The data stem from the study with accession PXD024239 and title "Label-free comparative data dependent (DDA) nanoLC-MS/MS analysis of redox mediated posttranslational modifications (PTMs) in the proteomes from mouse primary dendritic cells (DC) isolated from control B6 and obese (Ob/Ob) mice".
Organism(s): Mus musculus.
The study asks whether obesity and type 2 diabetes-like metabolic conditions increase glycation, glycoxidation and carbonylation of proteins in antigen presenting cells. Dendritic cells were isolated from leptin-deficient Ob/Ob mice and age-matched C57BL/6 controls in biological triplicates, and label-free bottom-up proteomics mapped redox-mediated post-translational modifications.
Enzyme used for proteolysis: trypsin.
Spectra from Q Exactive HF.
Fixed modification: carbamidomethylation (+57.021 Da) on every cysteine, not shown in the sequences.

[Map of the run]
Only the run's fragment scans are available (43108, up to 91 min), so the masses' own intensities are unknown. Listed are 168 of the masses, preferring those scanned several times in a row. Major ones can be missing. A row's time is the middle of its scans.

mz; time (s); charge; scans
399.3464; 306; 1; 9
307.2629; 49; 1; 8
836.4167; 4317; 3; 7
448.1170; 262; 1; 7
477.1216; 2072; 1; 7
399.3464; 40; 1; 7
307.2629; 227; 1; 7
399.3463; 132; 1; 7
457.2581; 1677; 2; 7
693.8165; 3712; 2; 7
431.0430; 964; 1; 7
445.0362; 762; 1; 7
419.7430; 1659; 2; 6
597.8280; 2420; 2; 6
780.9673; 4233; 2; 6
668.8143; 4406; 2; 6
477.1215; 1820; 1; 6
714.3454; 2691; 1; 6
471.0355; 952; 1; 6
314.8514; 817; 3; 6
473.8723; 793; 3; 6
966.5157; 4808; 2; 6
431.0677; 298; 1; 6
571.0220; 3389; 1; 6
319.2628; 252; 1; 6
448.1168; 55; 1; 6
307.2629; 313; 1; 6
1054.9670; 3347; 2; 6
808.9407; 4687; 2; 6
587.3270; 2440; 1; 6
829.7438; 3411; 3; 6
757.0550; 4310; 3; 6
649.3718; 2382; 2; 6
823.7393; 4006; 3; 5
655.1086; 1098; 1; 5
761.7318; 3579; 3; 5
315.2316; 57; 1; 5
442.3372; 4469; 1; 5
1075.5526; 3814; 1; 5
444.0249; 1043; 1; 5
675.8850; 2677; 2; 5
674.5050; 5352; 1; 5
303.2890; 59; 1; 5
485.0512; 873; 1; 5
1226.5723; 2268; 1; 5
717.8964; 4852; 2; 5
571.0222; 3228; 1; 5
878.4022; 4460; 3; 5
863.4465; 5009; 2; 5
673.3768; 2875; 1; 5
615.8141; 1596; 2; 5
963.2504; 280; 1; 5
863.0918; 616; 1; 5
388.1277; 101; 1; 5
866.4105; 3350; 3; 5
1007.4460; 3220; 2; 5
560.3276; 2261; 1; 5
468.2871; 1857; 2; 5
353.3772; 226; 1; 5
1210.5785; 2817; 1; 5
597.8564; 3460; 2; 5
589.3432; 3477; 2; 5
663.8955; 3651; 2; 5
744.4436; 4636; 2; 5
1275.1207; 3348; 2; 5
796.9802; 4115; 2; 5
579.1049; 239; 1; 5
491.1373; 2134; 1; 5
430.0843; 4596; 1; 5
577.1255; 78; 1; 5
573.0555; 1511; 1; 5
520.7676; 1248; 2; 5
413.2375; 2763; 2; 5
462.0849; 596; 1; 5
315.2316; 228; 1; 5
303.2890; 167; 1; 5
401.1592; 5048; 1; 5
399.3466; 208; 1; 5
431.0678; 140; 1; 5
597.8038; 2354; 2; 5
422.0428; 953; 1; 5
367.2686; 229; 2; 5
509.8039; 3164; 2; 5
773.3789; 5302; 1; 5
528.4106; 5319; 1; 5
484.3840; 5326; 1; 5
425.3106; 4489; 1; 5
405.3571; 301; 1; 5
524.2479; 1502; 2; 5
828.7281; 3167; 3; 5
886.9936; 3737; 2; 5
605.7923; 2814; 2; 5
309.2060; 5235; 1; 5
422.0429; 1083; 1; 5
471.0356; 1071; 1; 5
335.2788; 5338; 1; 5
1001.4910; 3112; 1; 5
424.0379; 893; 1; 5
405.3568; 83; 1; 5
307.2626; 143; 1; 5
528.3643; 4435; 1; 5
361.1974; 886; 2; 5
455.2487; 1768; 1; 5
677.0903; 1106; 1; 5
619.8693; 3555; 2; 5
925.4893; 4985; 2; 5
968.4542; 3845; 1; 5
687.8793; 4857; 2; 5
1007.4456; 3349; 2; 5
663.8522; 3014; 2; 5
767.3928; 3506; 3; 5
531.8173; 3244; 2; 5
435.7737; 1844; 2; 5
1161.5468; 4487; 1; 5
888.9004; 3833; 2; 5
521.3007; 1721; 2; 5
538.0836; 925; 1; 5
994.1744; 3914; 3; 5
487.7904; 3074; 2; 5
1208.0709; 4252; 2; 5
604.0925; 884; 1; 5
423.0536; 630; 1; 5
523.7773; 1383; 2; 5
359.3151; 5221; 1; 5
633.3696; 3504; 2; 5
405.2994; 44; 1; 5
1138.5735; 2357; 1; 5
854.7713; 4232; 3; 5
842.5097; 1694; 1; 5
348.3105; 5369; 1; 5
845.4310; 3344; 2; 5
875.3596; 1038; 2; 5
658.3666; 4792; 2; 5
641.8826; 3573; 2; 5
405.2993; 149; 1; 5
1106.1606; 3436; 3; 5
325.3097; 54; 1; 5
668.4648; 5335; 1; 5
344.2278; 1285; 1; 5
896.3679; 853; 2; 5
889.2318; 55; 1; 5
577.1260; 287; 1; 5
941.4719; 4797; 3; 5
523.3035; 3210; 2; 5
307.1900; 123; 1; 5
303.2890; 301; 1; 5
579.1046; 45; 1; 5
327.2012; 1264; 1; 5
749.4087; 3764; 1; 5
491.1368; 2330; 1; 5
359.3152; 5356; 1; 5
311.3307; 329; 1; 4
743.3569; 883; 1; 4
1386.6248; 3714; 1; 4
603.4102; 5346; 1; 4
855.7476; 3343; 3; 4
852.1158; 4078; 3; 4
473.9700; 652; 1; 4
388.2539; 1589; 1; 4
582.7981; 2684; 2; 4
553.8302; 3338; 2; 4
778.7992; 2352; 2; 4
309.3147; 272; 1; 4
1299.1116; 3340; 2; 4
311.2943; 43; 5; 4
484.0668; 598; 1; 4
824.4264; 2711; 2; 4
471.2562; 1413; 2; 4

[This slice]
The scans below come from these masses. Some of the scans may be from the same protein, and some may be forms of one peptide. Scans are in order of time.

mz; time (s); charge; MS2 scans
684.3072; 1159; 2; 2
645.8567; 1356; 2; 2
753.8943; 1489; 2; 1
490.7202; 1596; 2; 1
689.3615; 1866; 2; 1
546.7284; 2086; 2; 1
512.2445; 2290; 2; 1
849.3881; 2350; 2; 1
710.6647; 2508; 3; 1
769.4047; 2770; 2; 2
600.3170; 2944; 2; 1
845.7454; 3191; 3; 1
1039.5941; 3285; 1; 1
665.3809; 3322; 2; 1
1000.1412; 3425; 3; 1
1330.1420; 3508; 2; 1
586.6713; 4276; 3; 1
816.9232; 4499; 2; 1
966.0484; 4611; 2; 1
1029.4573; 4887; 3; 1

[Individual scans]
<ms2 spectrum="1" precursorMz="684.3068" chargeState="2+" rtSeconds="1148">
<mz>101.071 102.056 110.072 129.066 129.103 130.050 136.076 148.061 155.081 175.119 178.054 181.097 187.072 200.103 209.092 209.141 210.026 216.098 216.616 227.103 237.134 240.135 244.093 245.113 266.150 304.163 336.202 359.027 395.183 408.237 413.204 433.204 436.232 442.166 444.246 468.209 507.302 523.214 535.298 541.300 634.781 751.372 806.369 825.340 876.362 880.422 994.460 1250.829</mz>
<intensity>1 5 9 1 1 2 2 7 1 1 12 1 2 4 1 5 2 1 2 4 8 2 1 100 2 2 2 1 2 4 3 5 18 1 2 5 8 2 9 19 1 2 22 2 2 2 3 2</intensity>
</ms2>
Interpretation: AQVHVSEEGGEPE [0.99]
From: Gelsolin (Gsn, P13020)
What each peak is:
148.061	y1
245.113	y2
200.103	b2
436.232	b4
535.298	b5
751.372	b7
880.422	b8
994.460	b10
130.050	y1-H2O
227.103	y2-H2O
408.237	a4
507.302	a5
187.072	internal EG
209.141	internal VH-CO
237.134	internal VH
244.093	internal EGG
336.202	internal VHV
101.071	Imm-Q
102.056	Imm-E
110.072	Imm-H

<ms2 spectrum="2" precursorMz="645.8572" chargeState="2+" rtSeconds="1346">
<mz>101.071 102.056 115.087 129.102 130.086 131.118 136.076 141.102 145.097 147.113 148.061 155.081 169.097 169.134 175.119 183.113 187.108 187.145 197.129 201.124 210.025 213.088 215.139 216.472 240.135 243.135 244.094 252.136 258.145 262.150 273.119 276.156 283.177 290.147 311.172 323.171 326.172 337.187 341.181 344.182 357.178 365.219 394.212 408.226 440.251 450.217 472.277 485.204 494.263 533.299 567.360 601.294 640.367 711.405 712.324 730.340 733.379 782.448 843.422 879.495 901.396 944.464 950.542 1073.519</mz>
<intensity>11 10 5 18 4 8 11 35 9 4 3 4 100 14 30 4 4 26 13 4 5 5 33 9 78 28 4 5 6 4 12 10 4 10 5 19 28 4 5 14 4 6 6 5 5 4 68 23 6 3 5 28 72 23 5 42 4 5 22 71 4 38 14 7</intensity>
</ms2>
Interpretation: TAPAAPAAPAPVEK [0.99]
From: Histone H1.3 (H1-3, P43277)
What each peak is:
147.113	y1
276.156	y2
472.277	y4
640.367	y6
711.405	y7
782.448	y8
879.495	y9
440.251	y9++
950.542	y10
341.181	b4
129.102	y1-H2O
130.086	y1-NH3
258.145	y2-H2O
155.081	b2-H2O
252.136	b3-H2O
323.171	b4-H2O
394.212	b5-H2O
145.097	a2
240.135	internal APA
311.172	internal APAA
326.172	internal PVE
337.187	internal PAAP
365.219	internal PAPV
408.226	internal PAAPA
494.263	internal PAPVE
102.056	Imm-E

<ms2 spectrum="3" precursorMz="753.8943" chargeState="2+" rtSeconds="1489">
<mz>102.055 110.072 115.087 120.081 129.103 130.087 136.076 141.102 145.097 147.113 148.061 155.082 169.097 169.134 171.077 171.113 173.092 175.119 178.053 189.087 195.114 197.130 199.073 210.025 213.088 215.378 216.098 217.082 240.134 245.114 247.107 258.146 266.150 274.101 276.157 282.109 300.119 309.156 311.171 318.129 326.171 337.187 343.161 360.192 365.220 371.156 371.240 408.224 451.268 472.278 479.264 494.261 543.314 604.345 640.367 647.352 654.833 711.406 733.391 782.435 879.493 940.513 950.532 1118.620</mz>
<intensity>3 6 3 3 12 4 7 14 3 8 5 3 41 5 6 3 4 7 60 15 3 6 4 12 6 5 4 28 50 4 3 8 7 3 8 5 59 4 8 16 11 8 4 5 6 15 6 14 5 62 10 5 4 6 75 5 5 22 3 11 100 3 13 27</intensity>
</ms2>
Against scan 2, this peptide measures about 216.07 Da heavier. The peaks in common include scan 2's y1, y2, y4, y6, y7, y8, y9 and y10.
Interpretation: SETAPAAPAAPAPVEK [0.99]
From: Histone H1.3 (H1-3, P43277)
What each peak is:
147.113	y1
276.157	y2
472.278	y4
543.314	y5
640.367	y6
711.406	y7
782.435	y8
879.493	y9
950.532	y10
1118.620	y12
217.082	b2
318.129	b3
129.103	y1-H2O
130.087	y1-NH3
258.146	y2-H2O
199.073	b2-H2O
300.119	b3-H2O
371.156	b4-H2O
189.087	a2
141.102	internal AP-CO
145.097	internal TA-CO
155.082	internal TA-H2O
169.097	internal AP
169.134	internal PV-CO
173.092	internal TA
197.130	internal PV
240.134	internal APA
266.150	internal PAP
311.171	internal APAA
326.171	internal PVE
337.187	internal PAAP
365.220	internal PAPV
408.224	internal PAAPA
479.264	internal PAAPAA
494.261	internal PAPVE
102.055	Imm-E

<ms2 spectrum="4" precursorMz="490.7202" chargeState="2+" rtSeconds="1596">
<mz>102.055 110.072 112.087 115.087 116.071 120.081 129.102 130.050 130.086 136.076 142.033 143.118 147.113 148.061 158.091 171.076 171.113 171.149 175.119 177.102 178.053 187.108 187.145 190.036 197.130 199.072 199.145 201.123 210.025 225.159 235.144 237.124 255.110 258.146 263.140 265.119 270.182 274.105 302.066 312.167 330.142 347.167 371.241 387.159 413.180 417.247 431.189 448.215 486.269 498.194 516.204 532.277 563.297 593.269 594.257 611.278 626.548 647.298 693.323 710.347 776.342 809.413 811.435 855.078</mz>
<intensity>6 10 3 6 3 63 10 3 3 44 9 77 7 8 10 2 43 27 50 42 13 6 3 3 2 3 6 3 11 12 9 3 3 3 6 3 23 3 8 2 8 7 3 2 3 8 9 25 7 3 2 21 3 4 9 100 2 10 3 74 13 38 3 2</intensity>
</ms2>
Interpretation: GFEDDRIE [0.75]
From: Presequence protease, mitochondrial (Pitrm1, Q8K411), if the peptide is right
What each peak is:
148.061	y1
417.247	y3
532.277	y4
647.298	y5
776.342	y6
130.050	y1-H2O
177.102	a2
102.055	Imm-E
112.087	Imm-R-NH3
120.081	Imm-F

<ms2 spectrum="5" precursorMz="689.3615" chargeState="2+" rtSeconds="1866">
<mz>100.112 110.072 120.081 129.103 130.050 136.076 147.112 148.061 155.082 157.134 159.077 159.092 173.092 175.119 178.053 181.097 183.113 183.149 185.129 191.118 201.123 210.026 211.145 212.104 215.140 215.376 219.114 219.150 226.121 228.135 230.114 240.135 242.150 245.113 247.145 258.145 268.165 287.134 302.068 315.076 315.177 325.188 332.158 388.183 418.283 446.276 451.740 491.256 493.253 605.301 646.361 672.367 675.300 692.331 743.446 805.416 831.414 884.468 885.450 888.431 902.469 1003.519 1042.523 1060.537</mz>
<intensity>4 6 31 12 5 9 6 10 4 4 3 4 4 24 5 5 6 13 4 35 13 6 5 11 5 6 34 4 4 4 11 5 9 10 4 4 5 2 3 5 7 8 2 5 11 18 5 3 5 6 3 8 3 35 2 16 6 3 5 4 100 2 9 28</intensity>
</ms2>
Interpretation: AFVGTPISNTSQR [0.99]
From: Protein ELYS (Ahctf1, Q8CJF7)
What each peak is:
175.119	y1
491.256	y4
605.301	y5
692.331	y6
805.416	y7
902.469	y8
451.740	y8++
1003.519	y9
1060.537	y10
219.114	b2
675.300	y6-NH3
884.468	y8-H2O
885.450	y8-NH3
493.253	y9-H2O++
1042.523	y10-H2O
191.118	a2
159.077	internal GT
183.113	internal IS-H2O
183.149	internal PI-CO
201.123	internal IS
211.145	internal PI
219.150	internal FV-CO
240.135	internal VGT-H2O
247.145	internal FV
258.145	internal VGT
120.081	Imm-F

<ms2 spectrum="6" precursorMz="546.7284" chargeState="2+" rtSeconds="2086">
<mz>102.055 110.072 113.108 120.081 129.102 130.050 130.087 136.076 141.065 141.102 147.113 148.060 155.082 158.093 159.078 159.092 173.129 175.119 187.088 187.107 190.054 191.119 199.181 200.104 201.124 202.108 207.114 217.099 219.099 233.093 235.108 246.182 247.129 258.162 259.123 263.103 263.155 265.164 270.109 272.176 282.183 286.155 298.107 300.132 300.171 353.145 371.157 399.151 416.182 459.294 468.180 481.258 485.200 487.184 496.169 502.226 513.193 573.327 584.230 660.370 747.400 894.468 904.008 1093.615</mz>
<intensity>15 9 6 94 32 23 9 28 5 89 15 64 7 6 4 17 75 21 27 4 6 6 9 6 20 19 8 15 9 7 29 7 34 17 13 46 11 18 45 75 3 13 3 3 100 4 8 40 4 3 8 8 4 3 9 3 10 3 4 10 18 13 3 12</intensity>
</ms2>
Interpretation: no confident match

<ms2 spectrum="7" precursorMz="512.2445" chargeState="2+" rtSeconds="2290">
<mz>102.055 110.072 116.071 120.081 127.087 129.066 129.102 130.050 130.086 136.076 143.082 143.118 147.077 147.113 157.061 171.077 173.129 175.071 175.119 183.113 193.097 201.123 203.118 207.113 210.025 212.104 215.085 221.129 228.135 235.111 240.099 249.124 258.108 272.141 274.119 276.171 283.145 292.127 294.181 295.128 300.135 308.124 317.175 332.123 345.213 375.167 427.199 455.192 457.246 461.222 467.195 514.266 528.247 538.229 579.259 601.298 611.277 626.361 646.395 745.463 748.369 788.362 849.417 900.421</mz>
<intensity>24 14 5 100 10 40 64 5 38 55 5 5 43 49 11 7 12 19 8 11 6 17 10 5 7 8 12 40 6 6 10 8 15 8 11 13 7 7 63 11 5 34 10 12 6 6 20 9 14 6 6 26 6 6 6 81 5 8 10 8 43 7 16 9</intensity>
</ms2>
Interpretation: SSTFSGYFK [0.99]
From: Gelsolin (Gsn, P13020)
What each peak is:
147.113	y1
294.181	y2
457.246	y3
514.266	y4
601.298	y5
748.369	y6
849.417	y7
175.071	b2
129.102	y1-H2O
130.086	y1-NH3
276.171	y2-H2O
249.124	y4-NH3++
157.061	b2-H2O
258.108	b3-H2O
147.077	a2
274.119	internal FSG-H2O
292.127	internal FSG
308.124	internal SGY
455.192	internal FSGY
120.081	Imm-F
136.076	Imm-Y

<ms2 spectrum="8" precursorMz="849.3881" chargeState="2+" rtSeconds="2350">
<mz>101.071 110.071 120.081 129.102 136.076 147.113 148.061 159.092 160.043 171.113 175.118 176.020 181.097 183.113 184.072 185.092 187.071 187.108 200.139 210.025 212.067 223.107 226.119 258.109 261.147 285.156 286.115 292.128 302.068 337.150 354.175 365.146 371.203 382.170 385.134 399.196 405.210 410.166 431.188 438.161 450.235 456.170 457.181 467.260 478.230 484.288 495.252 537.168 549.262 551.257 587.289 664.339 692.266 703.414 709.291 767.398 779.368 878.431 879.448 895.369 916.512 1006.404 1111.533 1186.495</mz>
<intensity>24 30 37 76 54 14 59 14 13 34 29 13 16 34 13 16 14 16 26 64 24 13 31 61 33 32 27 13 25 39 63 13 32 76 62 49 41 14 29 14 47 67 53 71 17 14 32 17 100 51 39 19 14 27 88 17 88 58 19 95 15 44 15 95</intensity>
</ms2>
Interpretation: LGNNIYQWCGSGSNK [0.99]
From: Gelsolin (Gsn, P13020)
What each peak is:
147.113	y1
405.210	y4
549.262	y6
709.291	y7
895.369	y8
1186.495	y10
171.113	b2
285.156	b3
399.196	b4
129.102	y1-H2O
692.266	y7-NH3
1006.404	y9-NH3
382.170	b4-NH3
495.252	b5-NH3
371.203	a4
286.115	internal GNN
101.071	Imm-Q
136.076	Imm-Y
159.092	Imm-W

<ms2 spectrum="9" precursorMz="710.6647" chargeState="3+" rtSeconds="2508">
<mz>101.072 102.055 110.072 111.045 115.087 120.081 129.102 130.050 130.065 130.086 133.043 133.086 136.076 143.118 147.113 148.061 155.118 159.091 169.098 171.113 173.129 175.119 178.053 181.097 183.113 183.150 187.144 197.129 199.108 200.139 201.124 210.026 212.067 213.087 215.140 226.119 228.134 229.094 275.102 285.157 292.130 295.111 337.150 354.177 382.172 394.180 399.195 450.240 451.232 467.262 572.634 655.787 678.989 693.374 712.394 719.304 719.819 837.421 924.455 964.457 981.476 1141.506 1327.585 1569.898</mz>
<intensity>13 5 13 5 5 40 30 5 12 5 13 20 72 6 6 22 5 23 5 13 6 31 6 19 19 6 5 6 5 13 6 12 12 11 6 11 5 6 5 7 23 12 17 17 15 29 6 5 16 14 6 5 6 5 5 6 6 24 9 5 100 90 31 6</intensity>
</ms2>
Relative to scan 8, the neutral mass is about 432.21 Da heavier. Recurring here: scan 8's b2, b3 and b4. Moved by the same mass: scan 8's y4 to 837.421 (y7 here), y6 to 981.476 (y9 here), y7 to 1141.506 (y10 here), y8 to 1327.585 (y11 here).
Interpretation: LGNNIYQWCGSGSNKFER [0.99]
From: Gelsolin (Gsn, P13020)
What each peak is:
175.119	y1
451.232	y3
226.119	y3++
693.374	y5
837.421	y7
924.455	y8
981.476	y9
1141.506	y10
1327.585	y11
171.113	b2
285.157	b3
399.195	b4
964.457	y9-NH3
655.787	y11-NH3++
719.819	y12-NH3++
382.172	b4-NH3
143.118	a2
200.139	internal NI-CO
228.134	internal NI
229.094	internal NN
292.130	internal YQ
101.072	Imm-Q
102.055	Imm-E
120.081	Imm-F
133.043	Imm-C(cam)
136.076	Imm-Y
159.091	Imm-W

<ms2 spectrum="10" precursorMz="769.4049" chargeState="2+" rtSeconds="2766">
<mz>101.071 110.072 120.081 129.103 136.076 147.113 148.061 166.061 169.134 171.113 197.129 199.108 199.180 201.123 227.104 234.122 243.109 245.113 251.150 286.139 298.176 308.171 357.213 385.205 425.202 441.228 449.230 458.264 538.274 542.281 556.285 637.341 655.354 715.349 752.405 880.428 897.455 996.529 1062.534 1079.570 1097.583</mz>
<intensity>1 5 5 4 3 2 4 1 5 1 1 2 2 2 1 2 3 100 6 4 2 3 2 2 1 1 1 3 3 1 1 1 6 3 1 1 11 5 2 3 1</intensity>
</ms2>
Interpretation: IHGFTVNQVTPVPE [0.99]
From: Presequence protease, mitochondrial (Pitrm1, Q8K411)
What each peak is:
148.061	y1
245.113	y2
441.228	y4
542.281	y5
251.150	b2
308.171	b3
556.285	b5
655.354	b6
385.205	b7++
897.455	b8
449.230	b8++
996.529	b9
1097.583	b10
227.104	y2-H2O
538.274	b5-H2O
637.341	b6-H2O
880.428	b8-NH3
1079.570	b10-H2O
169.134	internal PV-CO
171.113	internal TP-CO
197.129	internal PV
199.108	internal TP
201.123	internal TV
243.109	internal NQ
298.176	internal VTP
101.071	Imm-Q
110.072	Imm-H
120.081	Imm-F

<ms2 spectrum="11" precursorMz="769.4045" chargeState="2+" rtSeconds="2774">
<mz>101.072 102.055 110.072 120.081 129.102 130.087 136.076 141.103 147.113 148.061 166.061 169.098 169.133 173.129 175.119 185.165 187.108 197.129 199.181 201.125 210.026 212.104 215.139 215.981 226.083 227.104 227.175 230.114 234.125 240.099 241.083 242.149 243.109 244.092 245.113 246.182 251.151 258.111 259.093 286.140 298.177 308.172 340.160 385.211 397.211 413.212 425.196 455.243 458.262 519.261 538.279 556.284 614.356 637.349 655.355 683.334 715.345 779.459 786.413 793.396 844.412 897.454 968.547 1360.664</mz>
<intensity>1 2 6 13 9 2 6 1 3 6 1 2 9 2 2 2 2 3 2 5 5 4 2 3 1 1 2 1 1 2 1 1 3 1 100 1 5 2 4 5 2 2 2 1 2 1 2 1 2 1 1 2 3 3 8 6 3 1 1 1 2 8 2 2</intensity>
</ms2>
The same precursor as scan 10 and at about the same time. Shared peaks include that scan's b2, b3, b5, b6, b7++, b8, y1 and y2.
Interpretation: IHGFTVNQVTPVPE [0.99]
From: Presequence protease, mitochondrial (Pitrm1, Q8K411)
What each peak is:
148.061	y1
245.113	y2
251.151	b2
308.172	b3
455.243	b4
556.284	b5
655.355	b6
385.211	b7++
897.454	b8
227.104	y2-H2O
538.279	b5-H2O
637.349	b6-H2O
169.133	internal PV-CO
173.129	internal TV-CO
197.129	internal PV
201.125	internal TV
243.109	internal NQ
298.177	internal VTP
101.072	Imm-Q
102.055	Imm-E
110.072	Imm-H
120.081	Imm-F

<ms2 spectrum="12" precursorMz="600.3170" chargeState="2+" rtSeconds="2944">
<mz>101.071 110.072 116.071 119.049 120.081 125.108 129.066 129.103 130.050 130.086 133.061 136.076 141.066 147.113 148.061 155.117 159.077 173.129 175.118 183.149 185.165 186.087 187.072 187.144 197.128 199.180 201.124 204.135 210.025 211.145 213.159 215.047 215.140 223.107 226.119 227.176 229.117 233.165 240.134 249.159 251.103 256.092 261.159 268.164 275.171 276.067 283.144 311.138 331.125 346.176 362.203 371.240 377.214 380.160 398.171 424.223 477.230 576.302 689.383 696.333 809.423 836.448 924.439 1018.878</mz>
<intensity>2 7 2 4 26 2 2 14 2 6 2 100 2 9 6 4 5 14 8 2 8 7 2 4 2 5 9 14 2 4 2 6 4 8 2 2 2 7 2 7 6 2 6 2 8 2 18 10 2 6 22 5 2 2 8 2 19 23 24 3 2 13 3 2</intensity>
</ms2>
Interpretation: LSYFLVDSAGK [0.99]
From: Phosphatidylinositol-3-phosphatase SAC1 (Sacm1l, Q9EP69)
What each peak is:
147.113	y1
204.135	y2
275.171	y3
362.203	y4
477.230	y5
576.302	y6
689.383	y7
836.448	y8
201.124	b2
129.103	y1-H2O
130.086	y1-NH3
346.176	b3-H2O
173.129	a2
101.071	internal AG-CO
129.066	internal AG
141.066	internal SA-H2O
159.077	internal SA
185.165	internal LV-CO
213.159	internal LV
223.107	internal SY-CO
233.165	internal FL-CO
251.103	internal SY
261.159	internal FL
283.144	internal YF-CO
311.138	internal YF
331.125	internal DSAG
380.160	internal SYF-H2O
398.171	internal SYF
424.223	internal YFL
120.081	Imm-F
136.076	Imm-Y

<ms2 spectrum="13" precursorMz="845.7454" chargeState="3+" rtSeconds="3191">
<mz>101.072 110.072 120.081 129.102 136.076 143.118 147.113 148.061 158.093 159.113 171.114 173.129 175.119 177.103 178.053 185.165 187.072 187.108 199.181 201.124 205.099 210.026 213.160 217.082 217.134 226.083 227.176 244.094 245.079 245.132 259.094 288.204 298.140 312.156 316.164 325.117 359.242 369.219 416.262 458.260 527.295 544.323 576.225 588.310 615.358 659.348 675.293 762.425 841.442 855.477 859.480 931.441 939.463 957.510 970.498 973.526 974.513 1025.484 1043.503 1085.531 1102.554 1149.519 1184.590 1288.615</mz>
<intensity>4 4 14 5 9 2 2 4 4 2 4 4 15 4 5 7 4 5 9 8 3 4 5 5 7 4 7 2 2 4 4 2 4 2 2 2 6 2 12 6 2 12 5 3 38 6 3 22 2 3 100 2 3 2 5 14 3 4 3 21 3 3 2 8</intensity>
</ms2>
Interpretation: VSNGADSMSVSLVADENPFAQGALR [0.99]
From: a variant or close relative of Gelsolin (Gsn, P13020)
What each peak is:
175.119	y1
288.204	y2
359.242	y3
416.262	y4
544.323	y5
615.358	y6
762.425	y7
859.480	y8
973.526	y9
1102.554	y10
187.108	b2
158.093	y1-NH3
527.295	y5-NH3
1085.531	y10-NH3
159.113	a2
143.118	internal VA-CO
171.114	internal VA
173.129	internal SL-CO
185.165	internal LV-CO
187.072	internal AD
201.124	internal SL
213.160	internal LV
217.082	internal DE-CO
226.083	internal EN-H2O
244.094	internal EN
245.079	internal DE
316.164	internal PFA
101.072	Imm-Q
120.081	Imm-F

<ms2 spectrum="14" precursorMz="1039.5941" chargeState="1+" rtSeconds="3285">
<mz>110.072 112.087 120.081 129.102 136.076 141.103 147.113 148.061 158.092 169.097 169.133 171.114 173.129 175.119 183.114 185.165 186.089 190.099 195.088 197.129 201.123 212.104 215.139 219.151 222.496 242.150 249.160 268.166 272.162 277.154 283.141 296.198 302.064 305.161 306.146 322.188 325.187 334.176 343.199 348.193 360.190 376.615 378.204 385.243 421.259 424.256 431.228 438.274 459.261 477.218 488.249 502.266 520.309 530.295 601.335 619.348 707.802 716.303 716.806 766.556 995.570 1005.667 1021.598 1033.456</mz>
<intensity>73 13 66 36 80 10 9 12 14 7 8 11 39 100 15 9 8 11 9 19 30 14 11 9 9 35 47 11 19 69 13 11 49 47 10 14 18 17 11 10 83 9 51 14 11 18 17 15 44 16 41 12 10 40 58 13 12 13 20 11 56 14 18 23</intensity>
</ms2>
Interpretation: YLTVAAVFR [0.98]
From: Tubulin beta-5 chain (Tubb5, P99024) (or a close relative)
What each peak is:
175.119	y1
322.188	y2
421.259	y3
277.154	b2
378.204	b3
619.348	b6
459.261	b4-H2O
530.295	b5-H2O
601.335	b6-H2O
249.160	a2
242.150	internal VAA
272.162	internal TVA
343.199	internal TVAA
385.243	internal LTVA
112.087	Imm-R-NH3
120.081	Imm-F
136.076	Imm-Y

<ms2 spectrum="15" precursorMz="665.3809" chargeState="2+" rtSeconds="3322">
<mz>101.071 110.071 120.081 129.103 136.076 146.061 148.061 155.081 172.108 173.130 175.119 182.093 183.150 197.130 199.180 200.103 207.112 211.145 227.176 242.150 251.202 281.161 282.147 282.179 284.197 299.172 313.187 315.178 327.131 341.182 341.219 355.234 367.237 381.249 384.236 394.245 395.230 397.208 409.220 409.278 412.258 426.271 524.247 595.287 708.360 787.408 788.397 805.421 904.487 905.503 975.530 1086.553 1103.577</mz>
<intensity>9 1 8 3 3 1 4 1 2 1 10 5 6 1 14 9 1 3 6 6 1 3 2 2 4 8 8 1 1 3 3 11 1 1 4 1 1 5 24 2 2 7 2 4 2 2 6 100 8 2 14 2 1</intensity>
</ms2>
Interpretation: LLQAVPLADSFR [0.99]
From: DNA repair nuclease/redox regulator APEX1 (Apex1, P28352)
What each peak is:
175.119	y1
409.220	y3
524.247	y4
595.287	y5
708.360	y6
805.421	y7
904.487	y8
975.530	y9
1103.577	y10
227.176	b2
355.234	b3
426.271	b4
787.408	y7-H2O
788.397	y7-NH3
1086.553	y10-NH3
199.180	a2
172.108	internal QA-CO
183.150	internal PL-CO
197.130	internal VP
200.103	internal QA
211.145	internal PL
242.150	internal LQ
282.179	internal PLA
299.172	internal QAV
313.187	internal LQA
381.249	internal AVPL
397.208	internal PLAD
412.258	internal LQAV
101.071	Imm-Q
120.081	Imm-F

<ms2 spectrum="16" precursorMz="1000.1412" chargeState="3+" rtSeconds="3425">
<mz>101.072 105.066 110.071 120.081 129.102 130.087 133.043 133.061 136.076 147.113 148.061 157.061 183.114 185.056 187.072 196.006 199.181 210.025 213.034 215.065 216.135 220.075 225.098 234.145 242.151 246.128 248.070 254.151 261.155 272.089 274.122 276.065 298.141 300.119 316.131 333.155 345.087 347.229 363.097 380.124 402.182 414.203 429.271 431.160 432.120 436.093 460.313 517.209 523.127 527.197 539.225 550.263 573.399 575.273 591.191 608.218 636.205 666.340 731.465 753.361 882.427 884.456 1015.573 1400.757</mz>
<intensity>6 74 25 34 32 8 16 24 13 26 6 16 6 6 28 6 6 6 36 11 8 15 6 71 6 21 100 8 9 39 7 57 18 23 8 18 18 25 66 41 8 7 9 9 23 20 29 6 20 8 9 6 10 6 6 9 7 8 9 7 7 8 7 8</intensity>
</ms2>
Interpretation: SCDCLQGFQLTHSLGGGTGSGM[Oxidation]GTLLISK [0.90]
From: Tubulin beta-5 chain (Tubb5, P99024) (or a close relative)
What each peak is:
147.113	y1
234.145	y2
347.229	y3
460.313	y4
573.399	y5
731.465	y7
248.070	b2
363.097	b3
523.127	b4
636.205	b5
129.102	y1-H2O
130.087	y1-NH3
216.135	y2-H2O
1015.573	y11-CH4SO
345.087	b3-H2O
220.075	a2
608.218	a5
333.155	internal QGF
402.182	internal CLQ
436.093	internal CDC
517.209	internal DCLQ
101.072	Imm-Q
110.071	Imm-H
120.081	Imm-F
133.043	Imm-C(cam)

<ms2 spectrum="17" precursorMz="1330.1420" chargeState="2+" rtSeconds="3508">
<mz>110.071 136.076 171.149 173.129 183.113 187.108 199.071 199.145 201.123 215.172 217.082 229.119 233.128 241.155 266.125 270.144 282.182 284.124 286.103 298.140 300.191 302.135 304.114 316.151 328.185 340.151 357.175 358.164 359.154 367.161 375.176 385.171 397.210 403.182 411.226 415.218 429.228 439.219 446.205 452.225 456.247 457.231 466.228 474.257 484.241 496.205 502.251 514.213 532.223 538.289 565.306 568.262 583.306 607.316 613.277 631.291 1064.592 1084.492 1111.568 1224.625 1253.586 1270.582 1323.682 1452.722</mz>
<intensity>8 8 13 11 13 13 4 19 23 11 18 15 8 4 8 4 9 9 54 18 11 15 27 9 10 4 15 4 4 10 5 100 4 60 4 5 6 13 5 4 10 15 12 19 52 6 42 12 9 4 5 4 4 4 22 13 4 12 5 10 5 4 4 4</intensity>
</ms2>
Interpretation: VSDTVVEPYNATLSVHQLVENTDE [0.85]
From: Tubulin beta-5 chain (Tubb5, P99024) (or a close relative)
What each peak is:
1084.492	y9
1270.582	y11
187.108	b2
302.135	b3
403.182	b4
502.251	b5
284.124	b3-H2O
385.171	b4-H2O
484.241	b5-H2O
583.306	b6-H2O
474.257	a5
282.182	internal TVV-H2O
286.103	internal SDT-H2O
298.140	internal DTV-H2O
300.191	internal TVV
304.114	internal SDT
316.151	internal DTV
328.185	internal VVE
415.218	internal DTVV
446.205	internal PYNA
452.225	internal SVHQ
456.247	internal LVEN
110.071	Imm-H
136.076	Imm-Y

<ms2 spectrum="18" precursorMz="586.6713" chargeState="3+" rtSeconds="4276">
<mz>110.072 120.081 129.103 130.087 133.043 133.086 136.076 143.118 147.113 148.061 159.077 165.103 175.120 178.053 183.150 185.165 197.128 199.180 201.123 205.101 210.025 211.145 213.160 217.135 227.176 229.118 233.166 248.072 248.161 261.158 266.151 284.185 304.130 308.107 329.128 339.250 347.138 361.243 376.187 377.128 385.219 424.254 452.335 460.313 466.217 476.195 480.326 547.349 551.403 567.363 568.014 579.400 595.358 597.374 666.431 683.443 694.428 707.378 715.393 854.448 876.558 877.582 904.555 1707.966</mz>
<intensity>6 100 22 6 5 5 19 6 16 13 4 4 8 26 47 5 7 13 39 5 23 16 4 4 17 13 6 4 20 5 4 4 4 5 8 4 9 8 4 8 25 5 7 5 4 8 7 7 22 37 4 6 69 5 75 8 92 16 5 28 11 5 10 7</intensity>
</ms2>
Interpretation: DLRPIVPLFCSVLTK [0.99]
From: Presequence protease, mitochondrial (Pitrm1, Q8K411)
What each peak is:
147.113	y1
248.161	y2
361.243	y3
460.313	y4
547.349	y5
707.378	y6
854.448	y7
229.118	b2
385.219	b3
595.358	b5
694.428	b6
904.555	b8
129.103	y1-H2O
130.087	y1-NH3
201.123	a2
567.363	a5
666.431	a6
183.150	internal PI-CO
185.165	internal IV-CO
197.128	internal VP
211.145	internal PI
213.160	internal IV
248.072	internal CS
308.107	internal FC
329.128	internal CSV-H2O
347.138	internal CSV
120.081	Imm-F
133.043	Imm-C(cam)

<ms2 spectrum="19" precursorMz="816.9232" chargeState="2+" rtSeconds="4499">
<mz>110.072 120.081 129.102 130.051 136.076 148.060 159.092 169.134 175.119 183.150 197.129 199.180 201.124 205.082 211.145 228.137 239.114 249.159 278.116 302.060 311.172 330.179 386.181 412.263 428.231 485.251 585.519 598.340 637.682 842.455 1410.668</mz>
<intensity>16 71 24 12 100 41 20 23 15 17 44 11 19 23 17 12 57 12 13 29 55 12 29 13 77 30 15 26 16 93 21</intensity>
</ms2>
Interpretation: THFVLPFPVNYIGE [0.99]
From: Presequence protease, mitochondrial (Pitrm1, Q8K411)
What each peak is:
148.060	y1
205.082	y2
239.114	b2
386.181	b3
485.251	b4
598.340	b5
842.455	b7
130.051	y1-H2O
169.134	internal PV-CO
183.150	internal LP-CO
197.129	internal PV
211.145	internal LP
278.116	internal NY
311.172	internal PVN
110.072	Imm-H
120.081	Imm-F
136.076	Imm-Y

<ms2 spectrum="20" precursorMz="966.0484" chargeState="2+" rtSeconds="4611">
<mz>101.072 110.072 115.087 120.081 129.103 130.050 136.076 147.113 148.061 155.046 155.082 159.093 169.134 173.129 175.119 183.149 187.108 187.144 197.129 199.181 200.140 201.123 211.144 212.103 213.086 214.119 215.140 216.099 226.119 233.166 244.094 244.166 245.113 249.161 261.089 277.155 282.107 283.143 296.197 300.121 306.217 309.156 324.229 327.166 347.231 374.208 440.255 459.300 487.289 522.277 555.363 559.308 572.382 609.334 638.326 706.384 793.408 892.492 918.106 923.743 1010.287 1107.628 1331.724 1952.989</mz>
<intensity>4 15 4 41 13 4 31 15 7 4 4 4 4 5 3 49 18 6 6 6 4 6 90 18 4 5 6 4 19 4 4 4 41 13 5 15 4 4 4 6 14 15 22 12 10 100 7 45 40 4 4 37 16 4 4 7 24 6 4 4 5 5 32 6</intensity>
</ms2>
Interpretation: LPLYLPQTLVSFPDSIK [0.99]
From: Germinal-center associated nuclear protein (Mcm3ap, Q9WUU9)
What each peak is:
147.113	y1
347.231	y3
559.308	y5
706.384	y6
793.408	y7
892.492	y8
1331.724	y12
211.144	b2
324.229	b3
487.289	b4
129.103	y1-H2O
609.334	y11-NH3++
306.217	b3-H2O
183.149	a2
459.300	a4
173.129	internal SI-CO
187.108	internal VS
187.144	internal TL-CO
197.129	internal TL-H2O
201.123	internal SI
213.086	internal PD
215.140	internal TL
226.119	internal PQ
249.161	internal LY-CO
277.155	internal LY
282.107	internal PDS-H2O
300.121	internal PDS
309.156	internal PQT-H2O
327.166	internal PQT
374.208	internal PLY
440.255	internal LPQT
101.072	Imm-Q
120.081	Imm-F
136.076	Imm-Y

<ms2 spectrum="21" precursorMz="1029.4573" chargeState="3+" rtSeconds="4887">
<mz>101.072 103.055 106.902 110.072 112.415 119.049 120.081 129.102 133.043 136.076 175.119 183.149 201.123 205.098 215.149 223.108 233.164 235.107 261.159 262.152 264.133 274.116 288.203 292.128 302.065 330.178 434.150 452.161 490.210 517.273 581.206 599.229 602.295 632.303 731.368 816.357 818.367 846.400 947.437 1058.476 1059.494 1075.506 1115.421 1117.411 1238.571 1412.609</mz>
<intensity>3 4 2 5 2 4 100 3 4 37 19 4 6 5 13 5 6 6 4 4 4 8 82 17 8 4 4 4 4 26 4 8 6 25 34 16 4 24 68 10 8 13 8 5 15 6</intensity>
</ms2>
Interpretation: FGSFCPTTCGIADFLSSYQTDVDNDLR [0.95]
From: Fibrinogen gamma chain (Fgg, Q8VCM7)
What each peak is:
175.119	y1
288.203	y2
517.273	y4
632.303	y5
731.368	y6
846.400	y7
947.437	y8
1075.506	y9
1238.571	y10
1412.609	y12
205.098	b2
292.128	b3
599.229	b5
1115.421	b10
1058.476	y9-NH3
274.116	b3-H2O
581.206	b5-H2O
264.133	a3
201.123	internal LS
233.164	internal FL-CO
235.107	internal SF
261.159	internal FL
452.161	internal GSFC
101.072	Imm-Q
120.081	Imm-F
133.043	Imm-C(cam)
136.076	Imm-Y

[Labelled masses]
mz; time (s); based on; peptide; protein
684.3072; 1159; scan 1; AQVHVSEEGGEPE; Gsn
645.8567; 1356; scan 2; TAPAAPAAPAPVEK; H1-3
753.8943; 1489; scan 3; SETAPAAPAAPAPVEK; H1-3
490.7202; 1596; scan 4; GFEDDRIE (uncertain); Pitrm1, if the peptide is right
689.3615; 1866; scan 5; AFVGTPISNTSQR; Ahctf1
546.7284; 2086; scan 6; no label; -
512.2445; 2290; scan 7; SSTFSGYFK; Gsn
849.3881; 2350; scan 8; LGNNIYQWCGSGSNK; Gsn
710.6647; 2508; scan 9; LGNNIYQWCGSGSNKFER; Gsn
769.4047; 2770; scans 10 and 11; IHGFTVNQVTPVPE; Pitrm1
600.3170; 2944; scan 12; LSYFLVDSAGK; Sacm1l
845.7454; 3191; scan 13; VSNGADSMSVSLVADENPFAQGALR; a variant or close relative of Gsn
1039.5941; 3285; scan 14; YLTVAAVFR; Tubb5 (or a close relative)
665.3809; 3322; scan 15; LLQAVPLADSFR; Apex1
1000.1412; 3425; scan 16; SCDCLQGFQLTHSLGGGTGSGM[Oxidation]GTLLISK; Tubb5 (or a close relative)
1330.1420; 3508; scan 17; VSDTVVEPYNATLSVHQLVENTDE; Tubb5 (or a close relative)
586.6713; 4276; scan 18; DLRPIVPLFCSVLTK; Pitrm1
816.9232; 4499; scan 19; THFVLPFPVNYIGE; Pitrm1
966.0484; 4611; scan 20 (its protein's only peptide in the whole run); LPLYLPQTLVSFPDSIK; Mcm3ap (rests on one peptide)
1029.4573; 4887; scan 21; FGSFCPTTCGIADFLSSYQTDVDNDLR; Fgg

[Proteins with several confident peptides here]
- Scans 1, 7, 8, 9 and 13: 5 peptides of Gelsolin (Gsn, P13020) or of its close relatives.
- Scans 2 and 3: 2 peptides of Histone H1.3 (H1-3, P43277). These scans cover residues 2-17 of its 221 residues.
- Scans 10, 11, 18 and 19: 3 peptides of Presequence protease, mitochondrial (Pitrm1, Q8K411). These scans cover residues 46-59, 610-624 and 854-867 of its 1036 residues. Scan 4 may belong here too.
- Scans 14, 16 and 17: 3 peptides of Tubulin beta-5 chain (Tubb5, P99024). These scans cover residues 126-154, 175-198 and 310-318 of its 444 residues. Each could also come from a close relative.